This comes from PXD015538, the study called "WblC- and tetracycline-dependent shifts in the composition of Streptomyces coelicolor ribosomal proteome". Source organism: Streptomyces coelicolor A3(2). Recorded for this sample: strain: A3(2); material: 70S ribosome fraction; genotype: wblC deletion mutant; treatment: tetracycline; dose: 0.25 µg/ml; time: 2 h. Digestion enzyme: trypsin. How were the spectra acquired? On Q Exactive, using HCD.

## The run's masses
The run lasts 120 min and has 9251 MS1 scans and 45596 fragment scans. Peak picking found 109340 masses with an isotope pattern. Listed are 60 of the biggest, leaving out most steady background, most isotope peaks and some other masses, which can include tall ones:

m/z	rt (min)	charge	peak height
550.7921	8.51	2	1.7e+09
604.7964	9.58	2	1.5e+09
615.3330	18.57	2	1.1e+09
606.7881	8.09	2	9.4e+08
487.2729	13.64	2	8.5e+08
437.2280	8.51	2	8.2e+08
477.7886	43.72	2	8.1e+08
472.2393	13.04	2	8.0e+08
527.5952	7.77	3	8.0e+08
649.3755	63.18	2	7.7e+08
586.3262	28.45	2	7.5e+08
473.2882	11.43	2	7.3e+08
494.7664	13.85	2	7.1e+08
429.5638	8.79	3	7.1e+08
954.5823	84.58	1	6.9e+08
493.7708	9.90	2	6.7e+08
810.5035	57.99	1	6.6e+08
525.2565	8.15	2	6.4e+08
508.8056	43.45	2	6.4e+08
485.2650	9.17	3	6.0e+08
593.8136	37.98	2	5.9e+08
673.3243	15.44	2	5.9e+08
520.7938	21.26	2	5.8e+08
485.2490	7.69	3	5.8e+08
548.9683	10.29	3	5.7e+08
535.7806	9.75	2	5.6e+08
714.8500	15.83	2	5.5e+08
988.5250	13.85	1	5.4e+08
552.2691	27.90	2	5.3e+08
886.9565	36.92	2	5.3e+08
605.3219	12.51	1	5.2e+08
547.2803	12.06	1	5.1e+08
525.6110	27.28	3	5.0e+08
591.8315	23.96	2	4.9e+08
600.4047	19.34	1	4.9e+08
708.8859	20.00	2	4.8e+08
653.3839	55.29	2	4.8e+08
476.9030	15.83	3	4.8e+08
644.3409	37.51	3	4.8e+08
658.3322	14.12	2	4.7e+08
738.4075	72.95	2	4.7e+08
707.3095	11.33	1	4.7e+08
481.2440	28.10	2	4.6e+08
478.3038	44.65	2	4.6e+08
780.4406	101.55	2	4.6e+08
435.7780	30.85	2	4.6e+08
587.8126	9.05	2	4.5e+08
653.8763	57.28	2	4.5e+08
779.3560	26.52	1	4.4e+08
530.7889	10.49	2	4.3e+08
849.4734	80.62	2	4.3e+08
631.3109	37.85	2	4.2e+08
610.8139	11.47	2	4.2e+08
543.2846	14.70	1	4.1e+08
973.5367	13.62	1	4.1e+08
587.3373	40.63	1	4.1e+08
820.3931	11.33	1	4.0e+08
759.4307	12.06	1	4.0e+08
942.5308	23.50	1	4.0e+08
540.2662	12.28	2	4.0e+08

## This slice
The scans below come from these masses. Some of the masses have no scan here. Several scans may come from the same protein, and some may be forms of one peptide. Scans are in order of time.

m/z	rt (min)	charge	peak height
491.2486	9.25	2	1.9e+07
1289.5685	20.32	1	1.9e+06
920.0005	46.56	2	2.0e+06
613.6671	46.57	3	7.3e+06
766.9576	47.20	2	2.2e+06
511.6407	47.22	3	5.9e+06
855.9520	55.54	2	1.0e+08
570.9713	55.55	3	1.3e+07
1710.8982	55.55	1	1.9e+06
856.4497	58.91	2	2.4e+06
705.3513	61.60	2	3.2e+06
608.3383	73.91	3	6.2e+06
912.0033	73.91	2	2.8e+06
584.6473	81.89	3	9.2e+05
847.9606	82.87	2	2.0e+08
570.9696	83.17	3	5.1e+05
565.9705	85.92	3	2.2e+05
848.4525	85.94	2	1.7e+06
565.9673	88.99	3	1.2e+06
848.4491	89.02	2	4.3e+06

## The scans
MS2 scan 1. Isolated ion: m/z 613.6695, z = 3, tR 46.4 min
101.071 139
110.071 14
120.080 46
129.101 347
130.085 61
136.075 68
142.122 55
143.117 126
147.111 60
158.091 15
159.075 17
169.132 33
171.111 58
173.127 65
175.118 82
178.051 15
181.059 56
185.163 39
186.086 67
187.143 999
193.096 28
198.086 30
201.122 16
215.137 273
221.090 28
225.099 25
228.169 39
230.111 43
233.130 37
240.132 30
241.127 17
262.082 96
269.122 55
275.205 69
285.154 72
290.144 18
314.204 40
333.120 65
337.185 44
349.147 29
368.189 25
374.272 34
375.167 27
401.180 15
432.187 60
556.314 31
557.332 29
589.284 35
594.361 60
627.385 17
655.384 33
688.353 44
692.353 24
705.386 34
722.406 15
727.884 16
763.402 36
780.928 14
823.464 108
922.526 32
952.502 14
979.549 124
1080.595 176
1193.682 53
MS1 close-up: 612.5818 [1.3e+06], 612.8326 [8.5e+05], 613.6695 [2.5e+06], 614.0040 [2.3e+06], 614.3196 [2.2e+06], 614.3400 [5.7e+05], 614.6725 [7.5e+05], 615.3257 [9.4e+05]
Fragment matches: y1 147.111; y2 275.205; y3 374.272; y5 594.361; y6 722.406; y7 823.464; y8 922.526; y9 979.549; y10 1080.595; y11 1193.682; y13^2+ 727.884; y14^2+ 763.402; b2 215.137; b3 314.204; y1-18 129.101; y1-17 130.085; y6-17 705.386; a2 187.143; internal-VA-28 143.117; internal-AN-28 158.091; internal-TG 159.075; internal-VA 171.111; internal-VT-28 173.127; internal-AN 186.086; internal-GY-28 193.096; internal-VT 201.122; internal-GY 221.090; internal-VK 228.169; internal-TQ 230.111; internal-NM(ox) 262.082; internal-VAN 285.154; internal-ANM(ox) 333.120; internal-QGY 349.147; internal-NM(ox)I 375.167; internal-VANM(ox) 432.187; Imm-Q 101.071; Imm-Y 136.075
Leading candidate: TLVANM(ox)ITGVTQGYVKK (prob. 0.99)

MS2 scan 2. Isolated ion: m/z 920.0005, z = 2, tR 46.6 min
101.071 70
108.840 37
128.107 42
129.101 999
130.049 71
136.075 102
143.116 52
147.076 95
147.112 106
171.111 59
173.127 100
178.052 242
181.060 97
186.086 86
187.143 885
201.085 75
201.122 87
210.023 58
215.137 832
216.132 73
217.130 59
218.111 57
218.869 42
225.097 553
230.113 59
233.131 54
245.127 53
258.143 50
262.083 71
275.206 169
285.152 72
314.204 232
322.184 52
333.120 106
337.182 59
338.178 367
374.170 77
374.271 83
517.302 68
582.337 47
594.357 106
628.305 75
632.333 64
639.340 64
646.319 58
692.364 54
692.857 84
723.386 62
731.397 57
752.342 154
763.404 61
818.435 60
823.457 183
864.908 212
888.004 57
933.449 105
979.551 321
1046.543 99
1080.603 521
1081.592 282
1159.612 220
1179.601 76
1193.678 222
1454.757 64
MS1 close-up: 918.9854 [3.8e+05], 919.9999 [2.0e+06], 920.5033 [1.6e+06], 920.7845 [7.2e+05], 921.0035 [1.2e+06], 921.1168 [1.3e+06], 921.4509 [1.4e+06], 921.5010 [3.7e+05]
Same neutral mass as scan 1, in a different charge state and at about the same time. Recurring here: that scan's y2, y3, y5, y7, y9, y10, y11 and y14^2+.
Fragment matches: y1 147.112; y2 275.206; y3 374.271; y5 594.357; y7 823.457; y9 979.551; y10 1080.603; y11 1193.678; y13 1454.757; y14^2+ 763.404; b2 215.137; b3 314.204; b6 646.319; y1-18 129.101; y14-64^2+ 731.397; b6-18 628.305; a2 187.143; parent-64^2+ 888.004; internal-VA-28 143.116; internal-VA 171.111; internal-VT-28 173.127; internal-AN 186.086; internal-VT 201.122; internal-TQ 230.113; internal-TGV 258.143; internal-NM(ox) 262.083; internal-VAN 285.152; internal-ANM(ox) 333.120; Imm-Q 101.071; Imm-Y 136.075
Leading candidate: TLVANM(ox)ITGVTQGYVKK (prob. 0.99)

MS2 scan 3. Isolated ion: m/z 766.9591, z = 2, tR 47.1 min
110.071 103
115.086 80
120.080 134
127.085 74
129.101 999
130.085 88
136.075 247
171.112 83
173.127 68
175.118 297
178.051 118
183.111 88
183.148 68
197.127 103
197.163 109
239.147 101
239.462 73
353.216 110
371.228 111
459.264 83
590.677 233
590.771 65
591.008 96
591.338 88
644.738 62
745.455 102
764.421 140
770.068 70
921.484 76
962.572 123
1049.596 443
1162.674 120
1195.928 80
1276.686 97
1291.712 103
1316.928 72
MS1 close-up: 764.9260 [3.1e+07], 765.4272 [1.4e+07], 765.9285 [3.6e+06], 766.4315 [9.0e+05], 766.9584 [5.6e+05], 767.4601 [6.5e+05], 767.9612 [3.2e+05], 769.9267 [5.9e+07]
Fragment matches: y9 962.572; y10 1049.596; y11 1162.674; y12 1291.712; b3 371.228; y1-18 129.101; y1-17 130.085; b3-18 353.216; Imm-Y 136.075
Leading candidate: KLEISGVGYRVLAK (prob. 0.90)

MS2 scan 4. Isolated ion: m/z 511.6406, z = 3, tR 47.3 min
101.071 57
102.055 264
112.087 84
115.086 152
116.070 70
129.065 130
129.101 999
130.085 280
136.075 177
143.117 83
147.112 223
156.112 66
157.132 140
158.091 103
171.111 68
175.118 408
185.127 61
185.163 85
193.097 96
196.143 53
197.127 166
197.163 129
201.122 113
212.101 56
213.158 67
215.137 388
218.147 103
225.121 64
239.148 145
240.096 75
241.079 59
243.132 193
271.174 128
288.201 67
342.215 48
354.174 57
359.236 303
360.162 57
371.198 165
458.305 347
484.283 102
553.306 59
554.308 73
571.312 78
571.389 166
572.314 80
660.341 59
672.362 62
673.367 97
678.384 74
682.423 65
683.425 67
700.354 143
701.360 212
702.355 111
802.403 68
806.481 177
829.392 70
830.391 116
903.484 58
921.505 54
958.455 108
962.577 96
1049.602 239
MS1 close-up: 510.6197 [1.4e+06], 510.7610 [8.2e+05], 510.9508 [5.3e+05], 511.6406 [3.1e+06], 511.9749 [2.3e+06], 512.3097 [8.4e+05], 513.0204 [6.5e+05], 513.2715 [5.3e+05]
Fragment matches: y1 147.112; y2 218.147; y7 806.481; y9 962.577; y10 1049.602; y1-18 129.101; y1-17 130.085; y2-17 201.122; b5-17 554.308; Imm-E 102.055; Imm-R-17 112.087; Imm-Y 136.075
Leading candidate: KLEISGVGYRVLAK (prob. 0.90)

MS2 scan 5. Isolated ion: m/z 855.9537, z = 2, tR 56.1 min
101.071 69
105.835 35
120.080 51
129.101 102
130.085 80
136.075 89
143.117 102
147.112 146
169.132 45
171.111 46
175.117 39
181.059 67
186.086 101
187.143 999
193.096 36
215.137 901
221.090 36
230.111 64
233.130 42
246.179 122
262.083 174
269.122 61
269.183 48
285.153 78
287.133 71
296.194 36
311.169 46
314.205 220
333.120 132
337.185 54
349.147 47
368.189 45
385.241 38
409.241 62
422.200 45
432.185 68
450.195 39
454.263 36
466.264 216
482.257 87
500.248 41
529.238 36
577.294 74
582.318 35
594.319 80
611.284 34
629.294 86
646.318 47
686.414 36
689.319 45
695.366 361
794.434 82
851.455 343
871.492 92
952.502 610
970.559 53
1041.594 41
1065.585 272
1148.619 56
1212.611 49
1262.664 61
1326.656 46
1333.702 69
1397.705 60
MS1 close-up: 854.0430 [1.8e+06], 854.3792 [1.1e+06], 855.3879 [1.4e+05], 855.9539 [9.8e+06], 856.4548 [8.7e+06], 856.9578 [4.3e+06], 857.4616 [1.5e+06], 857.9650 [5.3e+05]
Relative to scan 2, the neutral mass is about 128.09 Da lighter. Shared peaks include that scan's b2, b3, b6 and y1. Shifted by that mass: scan 2's y3 to 246.179 (y2 here), y5 to 466.264 (y4 here), y7 to 695.366 (y6 here), y9 to 851.455 (y8 here), y10 to 952.502 (y9 here).
Fragment matches: y1 147.112; y2 246.179; y3 409.241; y4 466.264; y5 594.319; y6 695.366; y7 794.434; y8 851.455; y9 952.502; y10 1065.585; y11 1212.611; y12 1326.656; y13 1397.705; b2 215.137; b3 314.205; b4 385.241; b6 646.318; y1-18 129.101; y1-17 130.085; y5-17 577.294; y11-64 1148.619; y12-64 1262.664; y13-64 1333.702; b3-18 296.194; b5-17 482.257; b6-64 582.318; b6-17 629.294; a2 187.143; internal-VA-28 143.117; internal-VA 171.111; internal-AN 186.086; internal-GY-28 193.096; internal-GY 221.090; internal-TQ 230.111; internal-NM(ox) 262.083; internal-TQG-18 269.122; internal-VAN 285.153; internal-TQG 287.133; internal-ANM(ox) 333.120; internal-QGY 349.147; internal-VANM(ox) 432.185; internal-TQGY 450.195; Imm-Q 101.071; Imm-Y 136.075
Leading candidate: TLVANM(ox)ITGVTQGYVK (prob. 0.99)

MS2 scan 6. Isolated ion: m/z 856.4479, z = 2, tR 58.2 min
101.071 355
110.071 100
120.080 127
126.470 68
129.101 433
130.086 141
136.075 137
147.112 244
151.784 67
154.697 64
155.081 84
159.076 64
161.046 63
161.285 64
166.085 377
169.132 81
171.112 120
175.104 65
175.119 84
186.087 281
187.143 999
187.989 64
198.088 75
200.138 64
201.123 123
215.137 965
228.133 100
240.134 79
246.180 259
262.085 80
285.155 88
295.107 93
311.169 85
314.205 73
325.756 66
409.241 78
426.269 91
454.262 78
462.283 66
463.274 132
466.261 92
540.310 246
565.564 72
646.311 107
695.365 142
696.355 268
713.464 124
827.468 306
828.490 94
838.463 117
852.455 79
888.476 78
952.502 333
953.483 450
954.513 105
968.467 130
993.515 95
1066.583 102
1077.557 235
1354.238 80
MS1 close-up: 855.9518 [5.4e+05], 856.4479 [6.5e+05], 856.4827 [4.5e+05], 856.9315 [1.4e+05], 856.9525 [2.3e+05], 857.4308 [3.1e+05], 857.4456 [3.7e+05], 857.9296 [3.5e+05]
Against scan 5, this peptide measures about 0.99 Da heavier. Shared peaks include that scan's b2, b3, b6, y1, y2, y3 and y4. Moved by the same mass: scan 5's y6 to 696.355, y8 to 852.455, y9 to 953.483, y10 to 1066.583.
Fragment matches: y1 147.112; y2 246.180; y3 409.241; y4 466.261; y6 696.355; y8 852.455; y9 953.483; y10 1066.583; b2 215.137; b3 314.205; b6 646.311; y1-18 129.101; y1-17 130.086; a2 187.143; internal-TG 159.076; internal-VA 171.112; internal-AN 186.087; internal-VT 201.123; internal-NM(ox) 262.085; internal-VAN 285.155; Imm-Y 136.075
Leading candidate: TLVANM(ox)ITGVTQ(deam)GYVK (prob. 0.75); TLVAN(deam)M(ox)ITGVTQGYVK (prob. 0.10); something unlisted (prob. 0.15)
Same sequence; the site is what is uncertain.

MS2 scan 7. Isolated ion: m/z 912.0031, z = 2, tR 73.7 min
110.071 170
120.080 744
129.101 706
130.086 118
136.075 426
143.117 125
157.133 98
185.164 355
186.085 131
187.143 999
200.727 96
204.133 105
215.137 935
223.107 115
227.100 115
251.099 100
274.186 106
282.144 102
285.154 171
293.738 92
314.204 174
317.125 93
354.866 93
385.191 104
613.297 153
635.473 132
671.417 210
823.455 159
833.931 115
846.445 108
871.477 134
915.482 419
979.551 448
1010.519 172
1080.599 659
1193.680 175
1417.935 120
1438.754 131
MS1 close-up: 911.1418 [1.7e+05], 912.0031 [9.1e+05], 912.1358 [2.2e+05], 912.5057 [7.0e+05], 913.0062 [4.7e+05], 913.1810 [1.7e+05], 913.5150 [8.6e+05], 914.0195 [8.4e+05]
Relative to scan 2, the neutral mass is about 15.99 Da lighter. Shared peaks include that scan's b2, b3, y7, y9, y10 and y11. Shifted by that mass: that scan's y13 to 1438.754.
Fragment matches: y7 823.455; y9 979.551; y10 1080.599; y11 1193.680; y13 1438.754; b2 215.137; b3 314.204; y1-18 129.101; y1-17 130.086; b6-17 613.297; a2 187.143; internal-AN 186.085; internal-VAN 285.154; internal-ANM 317.125; Imm-Y 136.075
Leading candidate: TLVANMITGVTQGYVKK (prob. 0.90)

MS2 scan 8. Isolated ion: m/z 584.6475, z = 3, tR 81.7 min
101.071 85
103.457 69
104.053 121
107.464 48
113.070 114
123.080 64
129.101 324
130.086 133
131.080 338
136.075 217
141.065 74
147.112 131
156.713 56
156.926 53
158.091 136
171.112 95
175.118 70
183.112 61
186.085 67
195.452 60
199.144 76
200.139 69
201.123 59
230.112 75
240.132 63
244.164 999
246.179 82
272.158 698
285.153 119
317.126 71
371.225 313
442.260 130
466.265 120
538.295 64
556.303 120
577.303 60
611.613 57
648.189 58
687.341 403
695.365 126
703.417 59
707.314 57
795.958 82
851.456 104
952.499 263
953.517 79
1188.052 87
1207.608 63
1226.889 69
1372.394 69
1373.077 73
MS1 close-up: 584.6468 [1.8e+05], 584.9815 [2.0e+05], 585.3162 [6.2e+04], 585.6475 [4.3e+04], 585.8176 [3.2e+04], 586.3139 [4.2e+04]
Against scan 5, the neutral mass is about 41.03 Da heavier. Recurring here: that scan's y1, y2, y4, y6, y8 and y9. Shifted by that mass: scan 5's b6 to 687.341.
Fragment matches: y1 147.112; y2 246.179; y4 466.265; y6 695.365; y8 851.456; y9 952.499; b2 272.158; b3 371.225; b4 442.260; b5 556.303; b6 687.341; y1-18 129.101; y1-17 130.086; b5-18 538.295; a1 131.080; a2 244.164; internal-AN-28 158.091; internal-VA 171.112; internal-VT-18 183.112; internal-AN 186.085; internal-VT 201.123; internal-TQ 230.112; internal-VAN 285.153; internal-ANM 317.126; Imm-Q 101.071; Imm-M 104.053; Imm-Y 136.075
Leading candidate: (cam)-TLVANMITGVTQGYVK (prob. 0.75); something unlisted (prob. 0.25)

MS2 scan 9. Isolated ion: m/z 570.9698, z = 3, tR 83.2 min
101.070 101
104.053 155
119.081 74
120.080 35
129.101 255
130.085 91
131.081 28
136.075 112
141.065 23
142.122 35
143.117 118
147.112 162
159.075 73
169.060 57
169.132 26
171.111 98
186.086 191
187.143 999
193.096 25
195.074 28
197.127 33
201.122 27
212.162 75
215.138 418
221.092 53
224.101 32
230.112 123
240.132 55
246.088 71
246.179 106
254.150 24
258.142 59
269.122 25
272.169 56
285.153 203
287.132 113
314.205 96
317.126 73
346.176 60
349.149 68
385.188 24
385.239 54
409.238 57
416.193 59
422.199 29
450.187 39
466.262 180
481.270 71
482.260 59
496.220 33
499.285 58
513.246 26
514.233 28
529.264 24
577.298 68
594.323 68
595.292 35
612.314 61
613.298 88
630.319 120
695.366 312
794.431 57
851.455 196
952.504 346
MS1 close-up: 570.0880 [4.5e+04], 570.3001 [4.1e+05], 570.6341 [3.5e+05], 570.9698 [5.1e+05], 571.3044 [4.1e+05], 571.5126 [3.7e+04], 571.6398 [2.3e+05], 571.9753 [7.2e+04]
Same neutral mass as scan 5, in a different charge state, but 27 min later. The peaks in common include scan 5's y2, y3, y4, y5, y6, y7, y8 and y9.
Fragment matches: y1 147.112; y2 246.179; y3 409.238; y4 466.262; y5 594.323; y6 695.366; y7 794.431; y8 851.455; y9 952.504; b2 215.138; b3 314.205; b4 385.239; b5 499.285; y1-18 129.101; y1-17 130.085; y5-17 577.298; b2-18 197.127; b5-18 481.270; b5-17 482.260; a2 187.143; internal-TG-28 131.081; internal-TG-18 141.065; internal-VA-28 143.117; internal-TG 159.075; internal-VA 171.111; internal-AN 186.086; internal-GY-28 193.096; internal-VT 201.122; internal-GY 221.092; internal-TQ 230.112; internal-TGV-18 240.132; internal-TGV 258.142; internal-TQG-18 269.122; internal-VAN 285.153; internal-TQG 287.132; internal-QGY 349.149; Imm-Q 101.070; Imm-M 104.053; Imm-Y 136.075
Leading candidate: TLVANM(ox)ITGVTQGYVK (prob. 0.99)

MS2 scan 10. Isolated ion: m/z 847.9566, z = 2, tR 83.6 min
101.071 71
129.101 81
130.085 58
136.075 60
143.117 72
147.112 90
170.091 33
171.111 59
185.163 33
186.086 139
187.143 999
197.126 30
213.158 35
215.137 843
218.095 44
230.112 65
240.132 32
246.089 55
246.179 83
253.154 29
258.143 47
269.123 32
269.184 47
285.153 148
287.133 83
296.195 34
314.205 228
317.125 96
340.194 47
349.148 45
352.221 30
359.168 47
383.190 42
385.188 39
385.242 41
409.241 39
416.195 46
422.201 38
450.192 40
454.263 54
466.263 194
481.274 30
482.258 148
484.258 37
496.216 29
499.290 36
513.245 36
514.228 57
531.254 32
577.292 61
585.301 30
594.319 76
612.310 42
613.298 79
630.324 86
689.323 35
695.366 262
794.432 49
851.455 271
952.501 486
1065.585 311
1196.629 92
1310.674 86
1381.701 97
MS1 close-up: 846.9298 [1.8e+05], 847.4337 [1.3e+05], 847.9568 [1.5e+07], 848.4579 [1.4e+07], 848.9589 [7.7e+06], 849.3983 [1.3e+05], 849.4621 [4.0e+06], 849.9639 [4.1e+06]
Against scan 9, this peptide measures about 15.99 Da lighter. The peaks in common include scan 9's y2, y3, y4, y5, y6, y7, y8 and y9.
Fragment matches: y1 147.112; y2 246.179; y3 409.241; y4 466.263; y5 594.319; y6 695.366; y7 794.432; y8 851.455; y9 952.501; y10 1065.585; y11 1196.629; y12 1310.674; y13 1381.701; b2 215.137; b3 314.205; b4 385.242; b6 630.324; y1-18 129.101; y1-17 130.085; y5-17 577.292; b2-18 197.126; b3-18 296.195; b5-18 481.274; b5-17 482.258; b6-18 612.310; b6-17 613.298; a2 187.143; internal-VA-28 143.117; internal-VA 171.111; internal-LV-28 185.163; internal-AN 186.086; internal-LV 213.158; internal-NM-28 218.095; internal-TQ 230.112; internal-TGV-18 240.132; internal-NM 246.089; internal-TGV 258.143; internal-TQG-18 269.123; internal-VAN 285.153; internal-TQG 287.133; internal-ANM 317.125; internal-QGY 349.148; internal-VANM 416.195; internal-TQGY 450.192; Imm-Q 101.071; Imm-Y 136.075
Leading candidate: TLVANMITGVTQGYVK (prob. 0.99)

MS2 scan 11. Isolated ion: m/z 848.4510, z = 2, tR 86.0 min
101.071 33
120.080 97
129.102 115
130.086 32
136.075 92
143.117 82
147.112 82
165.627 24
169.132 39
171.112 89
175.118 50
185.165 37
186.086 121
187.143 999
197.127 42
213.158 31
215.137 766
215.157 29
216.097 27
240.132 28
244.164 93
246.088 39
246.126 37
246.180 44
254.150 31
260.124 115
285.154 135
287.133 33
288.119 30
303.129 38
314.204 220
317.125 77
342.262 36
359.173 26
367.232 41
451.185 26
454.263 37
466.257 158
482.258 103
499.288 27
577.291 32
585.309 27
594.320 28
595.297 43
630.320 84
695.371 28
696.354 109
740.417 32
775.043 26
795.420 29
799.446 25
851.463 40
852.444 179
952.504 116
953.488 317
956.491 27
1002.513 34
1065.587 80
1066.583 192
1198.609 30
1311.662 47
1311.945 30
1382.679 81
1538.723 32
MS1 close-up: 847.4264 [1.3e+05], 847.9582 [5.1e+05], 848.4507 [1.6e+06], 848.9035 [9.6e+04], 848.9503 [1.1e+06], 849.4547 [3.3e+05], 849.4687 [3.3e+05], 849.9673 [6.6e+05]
Relative to scan 10, the neutral mass is about 0.99 Da heavier. The peaks in common include that scan's b2, b3, b6, y1, y2 and y4. Shifted by that mass: scan 10's y5 to 595.297, y6 to 696.354, y7 to 795.420, y8 to 852.444, y9 to 953.488.
Fragment matches: y1 147.112; y2 246.180; y4 466.257; y5 595.297; y6 696.354; y7 795.420; y8 852.444; y9 953.488; y10 1066.583; y12 1311.662; y13 1382.679; b2 215.137; b3 314.204; b5 499.288; b6 630.320; y1-18 129.102; y1-17 130.086; b2-18 197.127; b4-18 367.232; b5-17 482.258; a2 187.143; internal-VA-28 143.117; internal-VA 171.112; internal-LV-28 185.165; internal-AN 186.086; internal-LV 213.158; internal-NM 246.088; internal-VAN 285.154; internal-TQ(deam)G 288.119; internal-ANM 317.125; internal-NMI 359.173; Imm-Y 136.075
Leading candidate: TLVANMITGVTQ(deam)GYVK (prob. 0.95)

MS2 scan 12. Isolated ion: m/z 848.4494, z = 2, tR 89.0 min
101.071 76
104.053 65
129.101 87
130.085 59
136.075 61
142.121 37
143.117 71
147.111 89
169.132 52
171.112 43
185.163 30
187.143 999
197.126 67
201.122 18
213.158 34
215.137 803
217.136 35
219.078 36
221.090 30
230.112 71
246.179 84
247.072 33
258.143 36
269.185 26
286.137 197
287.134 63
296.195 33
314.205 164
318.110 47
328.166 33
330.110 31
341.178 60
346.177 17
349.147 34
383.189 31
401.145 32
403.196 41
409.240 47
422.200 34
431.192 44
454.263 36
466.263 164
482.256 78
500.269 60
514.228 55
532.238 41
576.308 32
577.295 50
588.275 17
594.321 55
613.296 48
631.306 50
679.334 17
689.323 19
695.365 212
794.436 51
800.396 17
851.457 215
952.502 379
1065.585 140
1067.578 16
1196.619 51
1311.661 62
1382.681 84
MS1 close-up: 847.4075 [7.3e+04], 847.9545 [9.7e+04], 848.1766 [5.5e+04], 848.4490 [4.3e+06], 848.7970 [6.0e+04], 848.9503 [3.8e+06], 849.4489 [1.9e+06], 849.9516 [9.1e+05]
Same precursor as scan 11, but 3 min later. A modification may sit on another residue here, which would move the fragments between the two sites. Recurring here: scan 11's b2, b3, y1, y2, y4, y12 and y13.
Fragment matches: y1 147.111; y2 246.179; y3 409.240; y4 466.263; y5 594.321; y6 695.365; y7 794.436; y8 851.457; y9 952.502; y10 1065.585; y11 1196.619; y12 1311.661; y13 1382.681; b2 215.137; b3 314.205; b5 500.269; b6 631.306; y1-18 129.101; y1-17 130.085; y5-17 577.295; b2-18 197.126; b3-18 296.195; b5-18 482.256; b6-18 613.296; a2 187.143; internal-VA-28 143.117; internal-VA 171.112; internal-LV-28 185.163; internal-VT 201.122; internal-LV 213.158; internal-N(deam)M-28 219.078; internal-GY 221.090; internal-TQ 230.112; internal-N(deam)M 247.072; internal-TGV 258.143; internal-VAN(deam) 286.137; internal-TQG 287.134; internal-AN(deam)M 318.110; internal-MIT-18 328.166; internal-MIT 346.177; internal-QGY 349.147; internal-MITG 403.196; internal-AN(deam)MI 431.192; Imm-Q 101.071; Imm-M 104.053; Imm-Y 136.075
Leading candidate: TLVAN(deam)MITGVTQGYVK (prob. 0.99)

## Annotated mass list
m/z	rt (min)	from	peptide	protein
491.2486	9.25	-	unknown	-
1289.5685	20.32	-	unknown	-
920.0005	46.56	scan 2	TLVANM(ox)ITGVTQGYVKK	rplF
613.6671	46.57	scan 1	TLVANM(ox)ITGVTQGYVKK	rplF
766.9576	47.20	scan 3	KLEISGVGYRVLAK	rplF
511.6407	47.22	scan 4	KLEISGVGYRVLAK	rplF
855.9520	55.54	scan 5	TLVANM(ox)ITGVTQGYVK	rplF
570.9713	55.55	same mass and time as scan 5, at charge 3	TLVANM(ox)ITGVTQGYVK	rplF
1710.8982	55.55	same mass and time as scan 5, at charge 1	TLVANM(ox)ITGVTQGYVK	rplF
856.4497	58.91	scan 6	TLVANM(ox)ITGVTQ(deam)GYVK (site uncertain)	rplF
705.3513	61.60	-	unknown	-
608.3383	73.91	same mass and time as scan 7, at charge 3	TLVANMITGVTQGYVKK	rplF
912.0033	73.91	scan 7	TLVANMITGVTQGYVKK	rplF
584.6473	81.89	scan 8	(cam)-TLVANMITGVTQGYVK (uncertain)	rplF, if the peptide is right
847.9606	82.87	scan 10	TLVANMITGVTQGYVK	rplF
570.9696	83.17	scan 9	TLVANM(ox)ITGVTQGYVK	rplF
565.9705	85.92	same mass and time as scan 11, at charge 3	TLVANMITGVTQ(deam)GYVK	rplF
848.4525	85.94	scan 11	TLVANMITGVTQ(deam)GYVK	rplF
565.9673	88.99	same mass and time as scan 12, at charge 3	TLVAN(deam)MITGVTQGYVK	rplF
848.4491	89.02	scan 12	TLVAN(deam)MITGVTQGYVK	rplF

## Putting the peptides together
- Scans 1, 2, 3, 4, 5, 6, 7, 9, 10, 11 and 12: 3 peptides of Large ribosomal subunit protein uL6 (rplF, P46786). These scans cover residues 71-100 of its 179 residues. Scan 8 may belong here too.